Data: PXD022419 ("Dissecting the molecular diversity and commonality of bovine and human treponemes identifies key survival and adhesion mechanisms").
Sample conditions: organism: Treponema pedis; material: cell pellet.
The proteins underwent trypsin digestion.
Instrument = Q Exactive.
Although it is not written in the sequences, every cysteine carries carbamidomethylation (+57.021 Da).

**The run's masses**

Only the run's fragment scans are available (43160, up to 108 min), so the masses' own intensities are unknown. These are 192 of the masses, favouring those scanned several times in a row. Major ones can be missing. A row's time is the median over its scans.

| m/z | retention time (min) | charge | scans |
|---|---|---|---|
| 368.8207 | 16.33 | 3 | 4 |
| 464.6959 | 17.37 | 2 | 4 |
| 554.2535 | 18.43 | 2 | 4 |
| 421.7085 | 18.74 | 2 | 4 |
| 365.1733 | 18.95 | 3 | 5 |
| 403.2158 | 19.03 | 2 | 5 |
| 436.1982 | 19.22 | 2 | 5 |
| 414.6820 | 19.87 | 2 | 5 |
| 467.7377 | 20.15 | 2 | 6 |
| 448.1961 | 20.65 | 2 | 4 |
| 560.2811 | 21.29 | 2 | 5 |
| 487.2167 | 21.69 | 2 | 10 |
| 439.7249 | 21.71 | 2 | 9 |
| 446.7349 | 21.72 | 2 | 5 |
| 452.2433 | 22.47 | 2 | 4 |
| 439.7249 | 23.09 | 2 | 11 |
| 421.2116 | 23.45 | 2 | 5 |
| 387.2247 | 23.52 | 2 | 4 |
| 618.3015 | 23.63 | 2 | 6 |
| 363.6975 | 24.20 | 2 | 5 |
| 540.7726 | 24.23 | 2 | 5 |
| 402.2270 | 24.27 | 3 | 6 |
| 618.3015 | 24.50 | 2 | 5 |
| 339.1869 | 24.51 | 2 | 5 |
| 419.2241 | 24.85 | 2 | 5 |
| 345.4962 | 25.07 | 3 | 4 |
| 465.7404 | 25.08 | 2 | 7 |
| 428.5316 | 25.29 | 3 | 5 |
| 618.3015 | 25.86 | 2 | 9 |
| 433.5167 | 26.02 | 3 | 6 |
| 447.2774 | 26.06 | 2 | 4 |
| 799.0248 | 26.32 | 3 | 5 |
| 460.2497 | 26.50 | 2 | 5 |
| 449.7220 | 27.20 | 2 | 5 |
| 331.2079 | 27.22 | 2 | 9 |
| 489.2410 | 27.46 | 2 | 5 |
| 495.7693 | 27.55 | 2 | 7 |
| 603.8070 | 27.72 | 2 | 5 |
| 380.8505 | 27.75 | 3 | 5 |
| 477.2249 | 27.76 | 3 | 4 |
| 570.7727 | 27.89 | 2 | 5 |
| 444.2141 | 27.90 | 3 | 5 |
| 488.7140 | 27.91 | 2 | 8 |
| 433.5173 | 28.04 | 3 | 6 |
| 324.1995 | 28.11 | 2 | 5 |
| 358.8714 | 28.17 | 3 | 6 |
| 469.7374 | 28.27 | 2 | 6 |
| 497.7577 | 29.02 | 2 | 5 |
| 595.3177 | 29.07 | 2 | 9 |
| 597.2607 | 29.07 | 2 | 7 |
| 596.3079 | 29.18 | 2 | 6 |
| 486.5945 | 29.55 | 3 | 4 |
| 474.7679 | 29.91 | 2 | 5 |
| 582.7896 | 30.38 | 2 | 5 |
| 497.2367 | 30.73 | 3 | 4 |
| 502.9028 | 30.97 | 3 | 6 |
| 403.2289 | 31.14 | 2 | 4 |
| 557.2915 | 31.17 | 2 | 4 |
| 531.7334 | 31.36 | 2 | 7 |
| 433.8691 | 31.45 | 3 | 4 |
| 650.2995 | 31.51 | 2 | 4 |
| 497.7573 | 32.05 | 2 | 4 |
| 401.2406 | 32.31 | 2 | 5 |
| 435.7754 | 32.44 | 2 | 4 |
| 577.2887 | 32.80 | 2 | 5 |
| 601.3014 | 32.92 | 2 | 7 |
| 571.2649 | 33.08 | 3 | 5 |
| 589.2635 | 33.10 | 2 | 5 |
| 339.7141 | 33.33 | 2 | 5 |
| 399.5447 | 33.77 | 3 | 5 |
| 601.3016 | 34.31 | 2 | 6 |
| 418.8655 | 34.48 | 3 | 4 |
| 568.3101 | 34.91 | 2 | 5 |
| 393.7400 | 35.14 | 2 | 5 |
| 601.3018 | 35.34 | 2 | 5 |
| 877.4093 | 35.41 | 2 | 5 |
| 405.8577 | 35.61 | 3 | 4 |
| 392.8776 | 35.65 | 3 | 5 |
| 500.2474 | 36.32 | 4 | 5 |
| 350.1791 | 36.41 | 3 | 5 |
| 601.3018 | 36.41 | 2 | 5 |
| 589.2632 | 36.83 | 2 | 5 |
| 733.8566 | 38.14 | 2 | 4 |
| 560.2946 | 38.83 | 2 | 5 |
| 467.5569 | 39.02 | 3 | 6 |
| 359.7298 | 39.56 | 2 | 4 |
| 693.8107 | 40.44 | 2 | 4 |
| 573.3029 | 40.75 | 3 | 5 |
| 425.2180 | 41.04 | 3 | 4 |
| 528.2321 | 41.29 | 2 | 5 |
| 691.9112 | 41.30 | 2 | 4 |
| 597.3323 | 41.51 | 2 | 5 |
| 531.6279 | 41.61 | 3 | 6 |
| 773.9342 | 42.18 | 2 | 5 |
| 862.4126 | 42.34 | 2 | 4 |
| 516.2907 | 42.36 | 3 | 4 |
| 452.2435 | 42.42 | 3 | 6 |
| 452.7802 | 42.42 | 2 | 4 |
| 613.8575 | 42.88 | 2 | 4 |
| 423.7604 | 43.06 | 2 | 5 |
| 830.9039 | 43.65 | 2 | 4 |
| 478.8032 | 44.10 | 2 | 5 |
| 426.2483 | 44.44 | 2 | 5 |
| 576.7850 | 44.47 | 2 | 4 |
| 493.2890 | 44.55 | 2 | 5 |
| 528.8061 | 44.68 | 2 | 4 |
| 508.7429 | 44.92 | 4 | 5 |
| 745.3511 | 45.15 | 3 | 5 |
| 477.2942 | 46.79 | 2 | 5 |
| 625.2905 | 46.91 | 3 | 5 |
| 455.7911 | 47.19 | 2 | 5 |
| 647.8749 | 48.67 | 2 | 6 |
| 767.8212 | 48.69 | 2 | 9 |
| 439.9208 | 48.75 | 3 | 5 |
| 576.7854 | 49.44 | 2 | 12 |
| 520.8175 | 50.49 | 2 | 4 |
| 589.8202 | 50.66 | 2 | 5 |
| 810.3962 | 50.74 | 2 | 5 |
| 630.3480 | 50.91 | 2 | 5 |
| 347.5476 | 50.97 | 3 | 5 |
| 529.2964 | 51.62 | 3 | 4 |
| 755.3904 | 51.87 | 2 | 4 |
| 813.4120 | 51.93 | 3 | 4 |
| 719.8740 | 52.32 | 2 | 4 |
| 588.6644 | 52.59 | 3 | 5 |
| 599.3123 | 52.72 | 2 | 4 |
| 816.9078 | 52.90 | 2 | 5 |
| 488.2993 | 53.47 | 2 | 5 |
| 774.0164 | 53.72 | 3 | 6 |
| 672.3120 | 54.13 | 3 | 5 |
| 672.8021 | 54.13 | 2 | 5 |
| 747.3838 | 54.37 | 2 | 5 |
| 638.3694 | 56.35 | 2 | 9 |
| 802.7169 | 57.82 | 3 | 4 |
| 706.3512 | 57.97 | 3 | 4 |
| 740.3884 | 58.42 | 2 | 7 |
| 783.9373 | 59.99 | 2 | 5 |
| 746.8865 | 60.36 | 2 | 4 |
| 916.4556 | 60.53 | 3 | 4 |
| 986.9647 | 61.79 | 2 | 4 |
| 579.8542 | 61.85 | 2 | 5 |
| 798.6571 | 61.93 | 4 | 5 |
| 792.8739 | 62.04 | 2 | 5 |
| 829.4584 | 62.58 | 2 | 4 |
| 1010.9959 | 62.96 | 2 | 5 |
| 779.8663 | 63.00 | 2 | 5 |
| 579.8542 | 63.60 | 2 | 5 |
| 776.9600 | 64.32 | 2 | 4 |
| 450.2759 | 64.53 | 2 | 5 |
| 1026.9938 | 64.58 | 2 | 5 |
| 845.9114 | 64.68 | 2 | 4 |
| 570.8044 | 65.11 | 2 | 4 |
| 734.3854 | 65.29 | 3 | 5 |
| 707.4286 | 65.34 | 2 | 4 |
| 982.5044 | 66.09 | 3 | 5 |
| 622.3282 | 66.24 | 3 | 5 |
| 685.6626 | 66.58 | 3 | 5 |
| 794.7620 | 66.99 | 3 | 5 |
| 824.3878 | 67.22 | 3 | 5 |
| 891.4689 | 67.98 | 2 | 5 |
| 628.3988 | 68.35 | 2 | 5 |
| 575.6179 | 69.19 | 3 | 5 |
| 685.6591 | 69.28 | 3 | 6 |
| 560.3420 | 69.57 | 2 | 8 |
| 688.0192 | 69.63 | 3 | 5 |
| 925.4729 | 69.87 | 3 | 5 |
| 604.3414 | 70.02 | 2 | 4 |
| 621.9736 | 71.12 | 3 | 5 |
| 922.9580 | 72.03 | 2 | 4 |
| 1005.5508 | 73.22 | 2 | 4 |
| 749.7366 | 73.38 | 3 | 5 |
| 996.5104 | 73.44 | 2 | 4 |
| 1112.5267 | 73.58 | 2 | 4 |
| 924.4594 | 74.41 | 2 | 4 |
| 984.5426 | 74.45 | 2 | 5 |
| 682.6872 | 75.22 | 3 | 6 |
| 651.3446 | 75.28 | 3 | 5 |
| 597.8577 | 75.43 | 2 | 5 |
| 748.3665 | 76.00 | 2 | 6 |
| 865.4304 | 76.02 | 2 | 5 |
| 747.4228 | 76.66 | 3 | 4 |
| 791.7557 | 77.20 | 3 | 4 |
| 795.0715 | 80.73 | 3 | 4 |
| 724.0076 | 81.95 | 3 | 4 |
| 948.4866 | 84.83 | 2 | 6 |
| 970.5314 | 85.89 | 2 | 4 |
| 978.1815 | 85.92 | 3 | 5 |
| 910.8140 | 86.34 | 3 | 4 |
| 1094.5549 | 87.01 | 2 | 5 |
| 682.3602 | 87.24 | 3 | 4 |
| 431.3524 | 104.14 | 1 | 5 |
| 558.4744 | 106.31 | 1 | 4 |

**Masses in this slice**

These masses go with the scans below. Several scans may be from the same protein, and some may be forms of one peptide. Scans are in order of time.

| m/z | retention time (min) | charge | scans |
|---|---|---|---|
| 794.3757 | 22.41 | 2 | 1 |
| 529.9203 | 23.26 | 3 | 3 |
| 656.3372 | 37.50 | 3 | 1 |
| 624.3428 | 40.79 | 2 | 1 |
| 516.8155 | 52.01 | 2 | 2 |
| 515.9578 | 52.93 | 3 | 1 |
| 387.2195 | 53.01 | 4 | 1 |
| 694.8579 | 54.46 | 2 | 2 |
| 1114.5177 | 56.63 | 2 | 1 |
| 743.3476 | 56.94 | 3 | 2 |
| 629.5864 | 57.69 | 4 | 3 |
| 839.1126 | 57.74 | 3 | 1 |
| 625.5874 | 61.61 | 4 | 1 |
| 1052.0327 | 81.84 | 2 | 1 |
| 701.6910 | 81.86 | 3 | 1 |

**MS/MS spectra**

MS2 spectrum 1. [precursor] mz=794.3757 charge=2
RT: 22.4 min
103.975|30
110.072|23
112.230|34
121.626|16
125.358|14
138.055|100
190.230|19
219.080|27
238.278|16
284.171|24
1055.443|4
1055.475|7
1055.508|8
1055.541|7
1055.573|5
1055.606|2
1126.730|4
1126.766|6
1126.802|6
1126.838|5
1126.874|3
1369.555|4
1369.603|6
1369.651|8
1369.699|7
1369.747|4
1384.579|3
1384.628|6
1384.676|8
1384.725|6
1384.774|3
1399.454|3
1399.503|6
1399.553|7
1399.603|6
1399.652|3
Best match: AM(ox)GEQSEQVNLTHK
Probability correct: 60%
From: Phosphatase/nucleotidase (TPE_0660, S6A320, Treponema pedis), if the peptide is right
Fragment annotation: 284.171: y2, 1055.541: y9, 1369.651: y12, 219.080: b2, 110.072: imm H

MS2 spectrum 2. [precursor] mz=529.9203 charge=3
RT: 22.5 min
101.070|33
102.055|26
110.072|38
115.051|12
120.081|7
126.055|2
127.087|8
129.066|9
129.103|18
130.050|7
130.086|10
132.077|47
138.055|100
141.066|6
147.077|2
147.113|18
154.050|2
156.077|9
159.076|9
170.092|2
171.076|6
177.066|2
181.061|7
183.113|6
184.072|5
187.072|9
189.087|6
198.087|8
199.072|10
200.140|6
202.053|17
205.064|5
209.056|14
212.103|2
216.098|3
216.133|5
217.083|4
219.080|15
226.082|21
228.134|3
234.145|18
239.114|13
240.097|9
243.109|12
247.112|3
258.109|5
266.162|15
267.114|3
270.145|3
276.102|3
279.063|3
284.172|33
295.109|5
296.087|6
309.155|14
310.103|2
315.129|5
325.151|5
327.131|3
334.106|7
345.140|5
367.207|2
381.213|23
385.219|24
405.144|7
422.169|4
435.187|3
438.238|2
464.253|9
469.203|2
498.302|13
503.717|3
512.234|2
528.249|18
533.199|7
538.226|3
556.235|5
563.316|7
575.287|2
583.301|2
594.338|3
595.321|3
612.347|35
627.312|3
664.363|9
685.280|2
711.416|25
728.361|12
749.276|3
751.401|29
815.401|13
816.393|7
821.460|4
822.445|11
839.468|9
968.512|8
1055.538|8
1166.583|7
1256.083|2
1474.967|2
Best match: AM(ox)GEQSEQVNLTHK
Probability correct: 99%
From: Phosphatase/nucleotidase (TPE_0660, S6A320, Treponema pedis)
Fragment annotation: 147.113: y1, 284.172: y2, 385.219: y3, 498.302: y4, 612.347: y5, 711.416: y6, 839.468: y7, 968.512: y8, 1055.538: y9, 219.080: b2, 276.102: b3, 405.144: b4, 533.199: b5, 749.276: b7, 129.103: y1-H2O, 130.086: y1-NH3, 266.162: y2-H2O, 367.207: y3-H2O, 594.338: y5-H2O, 595.321: y5-NH3, 821.460: y7-H2O, 822.445: y7-NH3, 1166.583: y10-NH3, 583.301: y10-H2O^2+, 212.103: b3-CH4SO, 469.203: b5-CH4SO, 556.235: b6-CH4SO, 685.280: b7-CH4SO, 315.129: int. GEQ, 327.131: int. EQS-H2O, 334.106: int. M(ox)GE, 345.140: int. EQS, 101.070: imm Q, 102.055: imm E, 110.072: imm H
Another precursor seems to contribute: NQSTVM(ox)FSK (2+), giving 234.145: y2, 243.109: b2, 381.213: y3, 528.249: y4, 728.361: y6, 815.401: y7

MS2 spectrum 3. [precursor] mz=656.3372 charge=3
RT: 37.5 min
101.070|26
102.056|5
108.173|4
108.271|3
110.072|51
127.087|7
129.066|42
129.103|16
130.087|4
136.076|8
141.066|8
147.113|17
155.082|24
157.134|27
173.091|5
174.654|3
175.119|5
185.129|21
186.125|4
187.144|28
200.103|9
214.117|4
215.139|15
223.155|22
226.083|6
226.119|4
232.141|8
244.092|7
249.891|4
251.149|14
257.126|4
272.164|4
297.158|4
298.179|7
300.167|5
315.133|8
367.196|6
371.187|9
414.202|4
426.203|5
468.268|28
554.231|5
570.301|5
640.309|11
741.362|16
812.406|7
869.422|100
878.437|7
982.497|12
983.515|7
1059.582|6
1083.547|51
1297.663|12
Best match: GAAGAENVTITIGATGDVHGR
Probability correct: 99%
From: Phosphatase/nucleotidase (TPE_0660, S6A320, Treponema pedis)
Fragment annotation: 175.119: y1, 232.141: y2, 468.268: y4, 640.309: y6, 741.362: y7, 371.187: y7^2+, 812.406: y8, 869.422: y9, 982.497: y10, 1083.547: y11, 1297.663: y13, 129.066: b2, 200.103: b3, 257.126: b4, 426.203: y9-H2O^2+, 554.231: b7-NH3, 101.070: a2, 155.082: int. AT-H2O, 173.091: int. AT, 186.125: int. NV-CO, 187.144: int. TI-CO, 214.117: int. NV, 215.139: int. TI, 226.083: int. EN-H2O, 244.092: int. EN, 315.133: int. AEN, 102.056: imm E, 110.072: imm H

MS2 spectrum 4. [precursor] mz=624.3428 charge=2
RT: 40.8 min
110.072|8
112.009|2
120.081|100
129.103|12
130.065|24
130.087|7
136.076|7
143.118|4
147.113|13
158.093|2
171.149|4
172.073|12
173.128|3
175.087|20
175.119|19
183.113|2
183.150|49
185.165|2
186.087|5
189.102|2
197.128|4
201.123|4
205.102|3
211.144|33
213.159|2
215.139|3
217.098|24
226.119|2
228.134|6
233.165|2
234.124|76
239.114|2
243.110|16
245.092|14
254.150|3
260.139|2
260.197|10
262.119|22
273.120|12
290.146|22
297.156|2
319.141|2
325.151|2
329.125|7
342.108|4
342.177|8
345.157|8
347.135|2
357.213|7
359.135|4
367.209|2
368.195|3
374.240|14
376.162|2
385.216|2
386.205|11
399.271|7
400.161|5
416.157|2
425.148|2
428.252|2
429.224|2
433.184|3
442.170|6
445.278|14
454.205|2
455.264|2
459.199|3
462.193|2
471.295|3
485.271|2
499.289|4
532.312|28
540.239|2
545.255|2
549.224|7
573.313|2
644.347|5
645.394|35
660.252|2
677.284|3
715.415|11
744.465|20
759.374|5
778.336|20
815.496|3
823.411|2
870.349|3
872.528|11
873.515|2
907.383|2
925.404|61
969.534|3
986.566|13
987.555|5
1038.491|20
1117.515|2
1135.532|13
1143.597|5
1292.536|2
Best match: NFNGAVLSANIK
Probability correct: 99%
From: Phosphatase/nucleotidase (TPE_0660, S6A320, Treponema pedis)
Fragment annotation: 147.113: y1, 260.197: y2, 374.240: y3, 445.278: y4, 532.312: y5, 645.394: y6, 744.465: y7, 815.496: y8, 872.528: y9, 986.566: y10, 262.119: b2, 376.162: b3, 433.184: b4, 129.103: y1-H2O, 130.087: y1-NH3, 357.213: y3-NH3, 428.252: y4-NH3, 969.534: y10-NH3, 485.271: y10-NH3^2+, 245.092: b2-NH3, 359.135: b3-NH3, 416.157: b4-NH3, 234.124: a2, 158.093: int. AN-CO, 172.073: int. NG, 173.128: int. LS-CO, 183.113: int. LS-H2O, 185.165: int. VL-CO, 186.087: int. AN, 201.123: int. LS, 213.159: int. VL, 228.134: int. NI, 243.110: int. NGA, 273.120: int. SAN, 319.141: int. FNG, 342.177: int. NGAV, 386.205: int. LSAN, 120.081: imm F
Another precursor seems to contribute: IPIFTQSGDDR (2+), giving 175.119: y1, 211.144: b2, 290.146: y2, 462.193: y4, 471.295: b4, 549.224: y5, 677.284: y6, 778.336: y7, 925.404: y8, 1038.491: y9, 1135.532: y10

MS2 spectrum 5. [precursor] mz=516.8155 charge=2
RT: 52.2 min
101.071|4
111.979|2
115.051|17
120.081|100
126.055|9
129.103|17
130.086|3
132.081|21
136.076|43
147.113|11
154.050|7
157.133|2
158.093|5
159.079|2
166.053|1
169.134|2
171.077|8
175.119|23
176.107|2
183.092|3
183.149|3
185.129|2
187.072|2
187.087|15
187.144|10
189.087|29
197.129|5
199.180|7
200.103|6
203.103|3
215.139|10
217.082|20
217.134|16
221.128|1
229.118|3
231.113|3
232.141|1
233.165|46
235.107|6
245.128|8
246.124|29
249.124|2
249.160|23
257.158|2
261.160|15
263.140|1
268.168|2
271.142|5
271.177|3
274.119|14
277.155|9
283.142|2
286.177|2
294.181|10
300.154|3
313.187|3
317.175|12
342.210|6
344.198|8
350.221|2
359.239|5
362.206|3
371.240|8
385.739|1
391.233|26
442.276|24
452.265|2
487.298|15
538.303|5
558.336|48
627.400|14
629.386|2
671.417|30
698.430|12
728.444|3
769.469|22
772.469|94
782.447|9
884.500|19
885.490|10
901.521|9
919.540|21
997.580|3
Best match: IFTLAQALR
Probability correct: 99%
From: Phosphatase/nucleotidase (TPE_0660, S6A320, Treponema pedis)
Fragment annotation: 175.119: y1, 359.239: y3, 487.298: y4, 558.336: y5, 671.417: y6, 772.469: y7, 919.540: y8, 261.160: b2, 362.206: b3, 158.093: y1-NH3, 271.177: y2-NH3, 342.210: y3-NH3, 901.521: y8-H2O, 344.198: b3-H2O, 233.165: a2, 157.133: int. LA-CO, 185.129: int. LA, 187.144: int. TL-CO, 197.129: int. TL-H2O, 200.103: int. AQ, 215.139: int. TL, 221.128: int. FT-CO, 231.113: int. FT-H2O, 249.124: int. FT, 268.168: int. TLA-H2O, 271.142: int. AQA, 286.177: int. TLA, 313.187: int. LAQ, 101.071: imm Q, 120.081: imm F
Another precursor seems to contribute: SWYLIDAAGKPLGR (3+), giving 232.141: y2, 274.119: b2, 442.276: y4, 698.430: y7, 769.469: y8, 884.500: y9, 997.580: y10

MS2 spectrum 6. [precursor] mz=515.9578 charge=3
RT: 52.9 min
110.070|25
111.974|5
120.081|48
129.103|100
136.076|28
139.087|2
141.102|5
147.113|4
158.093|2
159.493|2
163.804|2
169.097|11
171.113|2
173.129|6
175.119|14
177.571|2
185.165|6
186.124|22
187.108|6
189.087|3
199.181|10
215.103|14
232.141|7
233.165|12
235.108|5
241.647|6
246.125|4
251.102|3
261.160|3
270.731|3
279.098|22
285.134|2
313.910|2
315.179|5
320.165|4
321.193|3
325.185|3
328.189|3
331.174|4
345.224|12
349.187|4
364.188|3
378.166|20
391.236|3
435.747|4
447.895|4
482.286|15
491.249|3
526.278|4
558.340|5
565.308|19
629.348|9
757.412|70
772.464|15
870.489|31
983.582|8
Best match: GKYDVLIGAFHLGR
Probability correct: 99%
From: Phosphatase/nucleotidase (TPE_0660, S6A320, Treponema pedis)
Fragment annotation: 175.119: y1, 232.141: y2, 345.224: y3, 482.286: y4, 241.647: y4^2+, 629.348: y5, 315.179: y5^2+, 757.412: y7, 870.489: y8, 435.747: y8^2+, 983.582: y9, 186.124: b2, 349.187: b3, 158.093: y1-NH3, 169.097: b2-NH3, 331.174: b3-H2O, 321.193: a3, 171.113: int. IG, 187.108: int. DV-CO, 215.103: int. DV, 251.102: int. YD-CO, 279.098: int. YD, 285.134: int. FH, 328.189: int. DVL, 378.166: int. YDV, 491.249: int. YDVL, 110.070: imm H, 120.081: imm F, 136.076: imm Y

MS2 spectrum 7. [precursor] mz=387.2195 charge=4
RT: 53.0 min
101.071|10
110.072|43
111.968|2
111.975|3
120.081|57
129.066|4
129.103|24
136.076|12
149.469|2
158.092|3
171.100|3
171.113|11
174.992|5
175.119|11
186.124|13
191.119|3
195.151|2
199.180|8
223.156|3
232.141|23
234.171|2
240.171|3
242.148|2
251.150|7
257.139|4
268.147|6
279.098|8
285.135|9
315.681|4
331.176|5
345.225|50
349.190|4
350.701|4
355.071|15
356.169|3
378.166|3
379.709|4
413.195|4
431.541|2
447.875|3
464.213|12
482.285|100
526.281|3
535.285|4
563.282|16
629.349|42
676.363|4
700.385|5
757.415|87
Same neutral mass as scan 6, at another charge and at about the same time. The peaks in common include that scan's b2, b3, y1, y2, y3, y4, y5 and y7.
Best match: GKYDVLIGAFHLGR
Probability correct: 99%
From: Phosphatase/nucleotidase (TPE_0660, S6A320, Treponema pedis)
Fragment annotation: 175.119: y1, 232.141: y2, 345.225: y3, 482.285: y4, 629.349: y5, 700.385: y6, 350.701: y6^2+, 757.415: y7, 186.124: b2, 349.190: b3, 464.213: b4, 563.282: b5, 676.363: b6, 158.092: y1-NH3, 331.176: b3-H2O, 535.285: a5, 101.071: int. GA-CO, 129.066: int. GA, 171.113: int. IG, 223.156: int. HL-CO, 251.150: int. HL, 257.139: int. FH-CO, 279.098: int. YD, 285.135: int. FH, 356.169: int. AFH, 378.166: int. YDV, 413.195: int. GAFH, 110.072: imm H, 120.081: imm F, 136.076: imm Y

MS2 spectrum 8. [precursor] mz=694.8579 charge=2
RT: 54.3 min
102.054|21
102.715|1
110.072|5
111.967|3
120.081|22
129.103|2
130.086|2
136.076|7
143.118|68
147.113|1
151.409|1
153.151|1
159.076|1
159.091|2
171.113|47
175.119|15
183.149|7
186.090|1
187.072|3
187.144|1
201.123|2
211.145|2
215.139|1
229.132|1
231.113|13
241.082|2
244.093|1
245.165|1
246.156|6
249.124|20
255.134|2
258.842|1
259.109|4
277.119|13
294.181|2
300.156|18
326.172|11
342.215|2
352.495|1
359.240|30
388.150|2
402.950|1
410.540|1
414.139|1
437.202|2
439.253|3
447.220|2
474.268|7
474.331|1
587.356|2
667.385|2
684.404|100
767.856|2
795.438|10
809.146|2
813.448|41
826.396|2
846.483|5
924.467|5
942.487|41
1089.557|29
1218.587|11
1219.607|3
Best match: GLEFEEPIDIAR
Probability correct: 99%
From: Phosphatase/nucleotidase (TPE_0660, S6A320, Treponema pedis)
Fragment annotation: 175.119: y1, 246.156: y2, 359.240: y3, 474.268: y4, 587.356: y5, 684.404: y6, 813.448: y7, 942.487: y8, 1089.557: y9, 1218.587: y10, 171.113: b2, 300.156: b3, 447.220: b4, 229.132: y2-NH3, 342.215: y3-NH3, 667.385: y6-NH3, 795.438: y7-H2O, 143.118: a2, 183.149: int. PI-CO, 211.145: int. PI, 249.124: int. EF-CO, 259.109: int. EF-H2O, 277.119: int. EF, 326.172: int. PID, 439.253: int. PIDI, 102.054: imm E, 120.081: imm F

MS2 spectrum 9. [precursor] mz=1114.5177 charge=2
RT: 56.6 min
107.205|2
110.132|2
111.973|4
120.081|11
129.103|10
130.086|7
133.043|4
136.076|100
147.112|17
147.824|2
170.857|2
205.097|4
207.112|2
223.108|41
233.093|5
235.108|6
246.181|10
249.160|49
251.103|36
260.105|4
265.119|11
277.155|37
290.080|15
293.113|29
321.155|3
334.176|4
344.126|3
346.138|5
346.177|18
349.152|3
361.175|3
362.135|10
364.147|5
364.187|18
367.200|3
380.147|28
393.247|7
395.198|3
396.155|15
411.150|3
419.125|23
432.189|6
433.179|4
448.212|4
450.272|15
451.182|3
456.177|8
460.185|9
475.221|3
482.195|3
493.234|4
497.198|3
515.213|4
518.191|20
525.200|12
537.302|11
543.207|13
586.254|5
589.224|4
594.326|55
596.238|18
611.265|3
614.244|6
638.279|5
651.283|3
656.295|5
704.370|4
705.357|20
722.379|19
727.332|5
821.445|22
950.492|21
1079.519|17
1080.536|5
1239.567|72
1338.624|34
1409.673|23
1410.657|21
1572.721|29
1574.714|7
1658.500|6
Best match: LYSYEYAVCEEVQGSGFVK
Probability correct: 99%
From: Phosphatase/nucleotidase (TPE_0660, S6A320, Treponema pedis)
Fragment annotation: 147.112: y1, 246.181: y2, 393.247: y3, 450.272: y4, 537.302: y5, 594.326: y6, 722.379: y7, 821.445: y8, 950.492: y9, 1079.519: y10, 1239.567: y11, 1338.624: y12, 1409.673: y13, 1572.721: y14, 277.155: b2, 364.187: b3, 656.295: b5, 129.103: y1-H2O, 130.086: y1-NH3, 704.370: y7-H2O, 705.357: y7-NH3, 346.177: b3-H2O, 638.279: b5-H2O, 249.160: a2, 205.097: int. GF, 207.112: int. YA-CO, 223.108: int. YS-CO, 233.093: int. YS-H2O, 235.108: int. YA, 251.103: int. YS, 260.105: int. VC, 265.119: int. YE-CO, 290.080: int. CE, 293.113: int. YE, 334.176: int. YAV, 346.138: int. EYA-H2O, 349.152: int. GSGF, 362.135: int. SYE-H2O, 364.147: int. EYA, 380.147: int. SYE, 419.125: int. CEE, 456.177: int. YEY, 460.185: int. AVCE, 518.191: int. VCEE, 543.207: int. YSYE, 120.081: imm F, 133.043: imm C(cam), 136.076: imm Y

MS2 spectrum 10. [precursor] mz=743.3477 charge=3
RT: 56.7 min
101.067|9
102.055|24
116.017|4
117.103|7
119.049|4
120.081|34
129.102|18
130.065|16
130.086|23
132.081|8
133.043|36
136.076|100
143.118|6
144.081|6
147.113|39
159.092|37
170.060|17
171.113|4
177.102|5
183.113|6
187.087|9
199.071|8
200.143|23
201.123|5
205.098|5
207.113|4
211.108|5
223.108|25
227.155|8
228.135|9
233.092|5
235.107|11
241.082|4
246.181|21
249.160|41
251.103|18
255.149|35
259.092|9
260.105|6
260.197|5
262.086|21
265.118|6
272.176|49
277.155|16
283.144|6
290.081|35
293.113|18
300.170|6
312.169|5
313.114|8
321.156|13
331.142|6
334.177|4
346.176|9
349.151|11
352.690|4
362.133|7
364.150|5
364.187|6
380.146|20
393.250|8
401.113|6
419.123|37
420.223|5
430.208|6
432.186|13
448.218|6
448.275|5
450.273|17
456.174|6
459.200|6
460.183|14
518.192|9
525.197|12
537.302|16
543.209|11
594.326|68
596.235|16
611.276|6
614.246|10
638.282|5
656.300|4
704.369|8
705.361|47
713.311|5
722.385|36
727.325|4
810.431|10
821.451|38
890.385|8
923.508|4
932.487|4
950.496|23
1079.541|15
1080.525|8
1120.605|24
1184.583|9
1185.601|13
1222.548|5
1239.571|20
Same neutral mass as scan 9, in a different charge state and at about the same time. Shared peaks include that scan's y4, y5, y6, y7, y8, y9, y10 and y11.
Best match: LYSYEYAVCEEVQGSGFVK
Probability correct: 99%
From: Phosphatase/nucleotidase (TPE_0660, S6A320, Treponema pedis)
Fragment annotation: 147.113: y1, 246.181: y2, 393.250: y3, 450.273: y4, 537.302: y5, 594.326: y6, 722.385: y7, 821.451: y8, 950.496: y9, 1079.541: y10, 1239.571: y11, 277.155: b2, 364.187: b3, 656.300: b5, 890.385: b7, 129.102: y1-H2O, 130.086: y1-NH3, 704.369: y7-H2O, 705.361: y7-NH3, 352.690: y7-H2O^2+, 932.487: y9-H2O, 1222.548: y11-NH3, 346.176: b3-H2O, 638.282: b5-H2O, 249.160: a2, 143.118: int. AV-CO, 171.113: int. AV, 177.102: int. GF-CO, 205.098: int. GF, 207.113: int. YA-CO, 223.108: int. YS-CO, 228.135: int. VQ, 233.092: int. YS-H2O, 235.107: int. YA, 241.082: int. EE-H2O, 251.103: int. YS, 259.092: int. EE, 260.105: int. VC, 262.086: int. CE-CO, 265.118: int. YE-CO, 290.081: int. CE, 293.113: int. YE, 331.142: int. AVC, 334.177: int. YAV, 349.151: int. GSGF, 362.133: int. SYE-H2O, 364.150: int. EYA, 380.146: int. SYE, 401.113: int. CEE-H2O, 419.123: int. CEE, 456.174: int. YEY, 518.192: int. VCEE, 543.209: int. YSYE, 102.055: imm E, 120.081: imm F, 133.043: imm C(cam), 136.076: imm Y

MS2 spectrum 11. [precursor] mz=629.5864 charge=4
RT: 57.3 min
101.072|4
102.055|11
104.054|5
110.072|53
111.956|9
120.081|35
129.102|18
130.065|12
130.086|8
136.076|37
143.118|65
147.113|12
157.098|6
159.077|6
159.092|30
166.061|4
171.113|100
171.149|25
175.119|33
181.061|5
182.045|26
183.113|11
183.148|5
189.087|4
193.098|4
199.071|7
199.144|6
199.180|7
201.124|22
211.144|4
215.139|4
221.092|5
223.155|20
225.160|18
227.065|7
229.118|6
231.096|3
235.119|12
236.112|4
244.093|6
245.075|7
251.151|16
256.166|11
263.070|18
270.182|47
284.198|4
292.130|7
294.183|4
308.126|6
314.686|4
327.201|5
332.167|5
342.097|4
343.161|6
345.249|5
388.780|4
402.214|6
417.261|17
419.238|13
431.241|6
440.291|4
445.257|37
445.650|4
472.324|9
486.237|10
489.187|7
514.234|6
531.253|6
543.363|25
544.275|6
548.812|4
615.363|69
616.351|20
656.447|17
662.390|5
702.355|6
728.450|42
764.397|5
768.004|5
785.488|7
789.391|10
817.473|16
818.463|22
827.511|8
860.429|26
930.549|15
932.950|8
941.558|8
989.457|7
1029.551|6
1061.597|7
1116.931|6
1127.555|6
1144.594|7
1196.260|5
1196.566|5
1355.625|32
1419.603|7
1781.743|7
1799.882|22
Best match: VAVVGLLPPHIPM(ox)WEASSPSHFK
Probability correct: 90%
From: Phosphatase/nucleotidase (TPE_0660, S6A320, Treponema pedis)
Fragment annotation: 147.113: y1, 294.183: y2, 431.241: y3, 702.355: y6, 789.391: y7, 860.429: y8, 171.113: b2, 270.182: b3, 129.102: y1-H2O, 130.086: y1-NH3, 486.237: y9-H2O^2+, 1799.882: y16-CH4SO, 143.118: a2, 256.166: int. VVG, 284.198: int. GLL, 327.201: int. AVVG, 445.257: int. LPPH, 102.055: imm E, 104.054: imm M, 110.072: imm H, 120.081: imm F, 159.092: imm W
Another precursor seems to contribute: IDNEELAALLR (2+), giving 175.119: y1, 229.118: b2, 343.161: b3, 472.324: y4, 543.363: y5, 656.447: y6, 785.488: y7

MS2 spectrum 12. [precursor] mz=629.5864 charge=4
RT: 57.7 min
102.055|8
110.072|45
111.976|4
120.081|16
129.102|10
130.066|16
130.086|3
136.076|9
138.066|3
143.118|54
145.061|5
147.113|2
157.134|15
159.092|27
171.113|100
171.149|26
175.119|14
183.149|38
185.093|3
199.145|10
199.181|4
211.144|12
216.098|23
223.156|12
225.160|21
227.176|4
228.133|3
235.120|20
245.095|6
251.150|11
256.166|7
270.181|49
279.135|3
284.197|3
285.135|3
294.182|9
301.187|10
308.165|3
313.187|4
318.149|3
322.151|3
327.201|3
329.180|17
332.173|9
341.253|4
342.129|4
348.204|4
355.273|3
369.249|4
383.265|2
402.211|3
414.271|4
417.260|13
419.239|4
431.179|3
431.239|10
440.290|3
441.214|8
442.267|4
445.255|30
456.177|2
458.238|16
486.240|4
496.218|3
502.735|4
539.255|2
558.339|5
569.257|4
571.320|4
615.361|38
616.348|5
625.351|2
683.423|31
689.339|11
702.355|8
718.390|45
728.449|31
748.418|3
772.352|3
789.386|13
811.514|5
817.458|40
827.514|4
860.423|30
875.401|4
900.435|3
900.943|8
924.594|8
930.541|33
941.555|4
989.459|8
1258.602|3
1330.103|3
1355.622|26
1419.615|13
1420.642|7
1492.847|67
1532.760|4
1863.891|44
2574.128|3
Same precursor as scan 11 and at about the same time. Shared peaks include that scan's b2, b3, y1, y2, y3, y6, y7 and y8.
Best match: VAVVGLLPPHIPM(ox)WEASSPSHFK
Probability correct: 99%
From: Phosphatase/nucleotidase (TPE_0660, S6A320, Treponema pedis)
Fragment annotation: 147.113: y1, 294.182: y2, 431.239: y3, 308.165: y5^2+, 702.355: y6, 789.386: y7, 860.423: y8, 989.459: y9, 1419.615: y12, 1863.891: y16, 171.113: b2, 270.181: b3, 369.249: b4, 129.102: y1-H2O, 130.086: y1-NH3, 772.352: y7-NH3, 875.401: y15-NH3^2+, 143.118: a2, 341.253: a4, 256.166: int. VVG, 284.197: int. GLL, 322.151: int. PSH, 327.201: int. AVVG, 332.173: int. PPH, 348.204: int. PHI, 383.265: int. VGLL, 445.255: int. LPPH, 689.339: int. PPHIPM(ox), 102.055: imm E, 110.072: imm H, 120.081: imm F, 159.092: imm W
Another precursor seems to contribute: SGAILVFLPGER (2+), giving 145.061: b2, 175.119: y1, 216.098: b3, 329.180: b4, 442.267: b5, 458.238: y4, 571.320: y5, 718.390: y6, 817.458: y7, 930.541: y8

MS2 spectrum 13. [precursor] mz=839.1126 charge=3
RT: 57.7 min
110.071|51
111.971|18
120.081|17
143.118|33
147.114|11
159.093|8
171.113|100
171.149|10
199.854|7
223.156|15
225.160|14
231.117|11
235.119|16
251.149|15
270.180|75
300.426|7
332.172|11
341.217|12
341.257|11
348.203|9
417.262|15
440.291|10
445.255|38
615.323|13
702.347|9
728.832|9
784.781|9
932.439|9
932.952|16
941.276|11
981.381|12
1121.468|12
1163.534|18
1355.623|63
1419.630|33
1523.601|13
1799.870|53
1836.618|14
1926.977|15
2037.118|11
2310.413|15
Same neutral mass as scan 11, at another charge and at about the same time. Shared peaks include that scan's b2, b3, y1 and y6.
Best match: VAVVGLLPPHIPM(ox)WEASSPSHFK
Probability correct: 90%
From: Phosphatase/nucleotidase (TPE_0660, S6A320, Treponema pedis)
Fragment annotation: 147.114: y1, 615.323: y5, 702.347: y6, 1419.630: y12, 932.439: y16^2+, 171.113: b2, 270.180: b3, 1799.870: y16-CH4SO, 143.118: a2, 223.156: int. HI-CO, 235.119: int. PH, 251.149: int. HI, 332.172: int. PPH, 348.203: int. PHI, 445.255: int. LPPH, 110.071: imm H, 120.081: imm F, 159.093: imm W

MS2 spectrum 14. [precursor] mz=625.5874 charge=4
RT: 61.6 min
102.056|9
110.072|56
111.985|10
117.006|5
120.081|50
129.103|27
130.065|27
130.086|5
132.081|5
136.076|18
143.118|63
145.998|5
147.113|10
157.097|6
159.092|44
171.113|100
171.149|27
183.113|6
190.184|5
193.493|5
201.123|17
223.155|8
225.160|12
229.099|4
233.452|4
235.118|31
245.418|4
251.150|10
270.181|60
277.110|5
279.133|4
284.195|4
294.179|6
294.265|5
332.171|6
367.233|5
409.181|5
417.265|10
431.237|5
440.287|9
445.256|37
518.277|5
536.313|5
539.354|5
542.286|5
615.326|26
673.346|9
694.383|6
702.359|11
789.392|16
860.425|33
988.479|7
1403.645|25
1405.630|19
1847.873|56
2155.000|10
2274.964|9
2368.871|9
Compared with scan 13, this peptide measures about 16.00 Da lighter. The peaks in common include scan 13's b2, b3, y1, y5 and y6. Moved by the same mass: that scan's y12 to 1403.645.
Best match: VAVVGLLPPHIPMWEASSPSHFK
Probability correct: 99%
From: Phosphatase/nucleotidase (TPE_0660, S6A320, Treponema pedis)
Fragment annotation: 147.113: y1, 294.179: y2, 431.237: y3, 518.277: y4, 615.326: y5, 702.359: y6, 789.392: y7, 860.425: y8, 1403.645: y12, 1847.873: y16, 171.113: b2, 270.181: b3, 539.354: b6, 129.103: y1-H2O, 130.086: y1-NH3, 143.118: a2, 157.097: int. VG, 223.155: int. HI-CO, 229.099: int. PM, 235.118: int. PH, 251.150: int. HI, 284.195: int. GLL, 332.171: int. PPH, 409.181: int. SPSH, 445.256: int. LPPH, 673.346: int. PPHIPM, 102.056: imm E, 110.072: imm H, 120.081: imm F, 159.092: imm W

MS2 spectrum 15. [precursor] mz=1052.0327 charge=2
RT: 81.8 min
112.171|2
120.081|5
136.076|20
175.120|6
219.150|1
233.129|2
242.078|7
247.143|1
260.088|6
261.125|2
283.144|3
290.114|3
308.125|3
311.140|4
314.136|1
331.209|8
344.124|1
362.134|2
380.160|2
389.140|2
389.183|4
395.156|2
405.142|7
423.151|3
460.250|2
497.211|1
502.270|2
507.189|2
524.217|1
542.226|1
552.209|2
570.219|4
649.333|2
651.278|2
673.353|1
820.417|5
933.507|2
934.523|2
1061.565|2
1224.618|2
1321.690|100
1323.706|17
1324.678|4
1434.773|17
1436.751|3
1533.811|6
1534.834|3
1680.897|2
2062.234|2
Best match: DGSYFVLPYQLFNVEGVR
Probability correct: 99%
From: Phosphatase/nucleotidase (TPE_0660, S6A320, Treponema pedis)
Fragment annotation: 175.120: y1, 331.209: y3, 460.250: y4, 673.353: y6, 820.417: y7, 933.507: y8, 1061.565: y9, 1224.618: y10, 1321.690: y11, 1434.773: y12, 1680.897: y14, 260.088: b3, 423.151: b4, 570.219: b5, 242.078: b3-H2O, 405.142: b4-H2O, 552.209: b5-H2O, 651.278: b6-H2O, 395.156: a4, 542.226: a5, 219.150: int. FV-CO, 233.129: int. PY-CO, 247.143: int. FV, 261.125: int. PY, 283.144: int. YF-CO, 290.114: int. GSY-H2O, 308.125: int. GSY, 311.140: int. YF, 389.183: int. PYQ, 649.333: int. PYQLF, 120.081: imm F, 136.076: imm Y

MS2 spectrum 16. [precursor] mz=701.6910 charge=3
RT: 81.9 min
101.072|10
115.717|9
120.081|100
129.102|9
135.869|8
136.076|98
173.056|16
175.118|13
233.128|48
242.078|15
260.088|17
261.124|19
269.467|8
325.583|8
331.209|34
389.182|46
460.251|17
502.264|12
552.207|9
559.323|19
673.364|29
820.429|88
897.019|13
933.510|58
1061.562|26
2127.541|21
Same neutral mass as scan 15, in a different charge state and at about the same time. Shared peaks include scan 15's b3, y1, y3, y4, y6, y7, y8 and y9.
Best match: DGSYFVLPYQLFNVEGVR
Probability correct: 99%
From: Phosphatase/nucleotidase (TPE_0660, S6A320, Treponema pedis)
Fragment annotation: 175.118: y1, 331.209: y3, 460.251: y4, 559.323: y5, 673.364: y6, 820.429: y7, 933.510: y8, 1061.562: y9, 173.056: b2, 260.088: b3, 242.078: b3-H2O, 552.207: b5-H2O, 233.128: int. PY-CO, 261.124: int. PY, 389.182: int. PYQ, 502.264: int. LPYQ, 101.072: imm Q, 120.081: imm F, 136.076: imm Y

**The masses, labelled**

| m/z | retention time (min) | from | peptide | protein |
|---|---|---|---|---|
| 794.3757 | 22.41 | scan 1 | AM(ox)GEQSEQVNLTHK (uncertain) | Phosphatase/nucleotidase (S6A320), if the peptide is right |
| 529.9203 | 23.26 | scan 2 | AM(ox)GEQSEQVNLTHK | Phosphatase/nucleotidase (S6A320) |
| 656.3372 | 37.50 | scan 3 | GAAGAENVTITIGATGDVHGR | Phosphatase/nucleotidase (S6A320) |
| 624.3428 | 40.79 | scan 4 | NFNGAVLSANIK | Phosphatase/nucleotidase (S6A320) |
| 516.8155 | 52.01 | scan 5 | IFTLAQALR | Phosphatase/nucleotidase (S6A320) |
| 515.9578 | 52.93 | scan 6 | GKYDVLIGAFHLGR | Phosphatase/nucleotidase (S6A320) |
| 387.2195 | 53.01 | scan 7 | GKYDVLIGAFHLGR | Phosphatase/nucleotidase (S6A320) |
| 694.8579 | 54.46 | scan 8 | GLEFEEPIDIAR | Phosphatase/nucleotidase (S6A320) |
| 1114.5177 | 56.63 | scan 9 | LYSYEYAVCEEVQGSGFVK | Phosphatase/nucleotidase (S6A320) |
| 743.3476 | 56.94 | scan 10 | LYSYEYAVCEEVQGSGFVK | Phosphatase/nucleotidase (S6A320) |
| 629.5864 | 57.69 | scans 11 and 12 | VAVVGLLPPHIPM(ox)WEASSPSHFK | Phosphatase/nucleotidase (S6A320) |
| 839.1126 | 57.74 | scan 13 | VAVVGLLPPHIPM(ox)WEASSPSHFK | Phosphatase/nucleotidase (S6A320) |
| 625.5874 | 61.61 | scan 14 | VAVVGLLPPHIPMWEASSPSHFK | Phosphatase/nucleotidase (S6A320) |
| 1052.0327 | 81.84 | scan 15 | DGSYFVLPYQLFNVEGVR | Phosphatase/nucleotidase (S6A320) |
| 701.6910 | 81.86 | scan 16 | DGSYFVLPYQLFNVEGVR | Phosphatase/nucleotidase (S6A320) |

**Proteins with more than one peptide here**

- Scans 2, 3, 4, 5, 6, 7, 8, 9, 10, 11, 12, 13, 14, 15 and 16: 9 peptides of Phosphatase/nucleotidase (TPE_0660, S6A320, Treponema pedis). These scans cover residues 42-55, 60-108, 171-182, 186-238 and 246-259 of its 636 residues. Scan 1 may belong here too.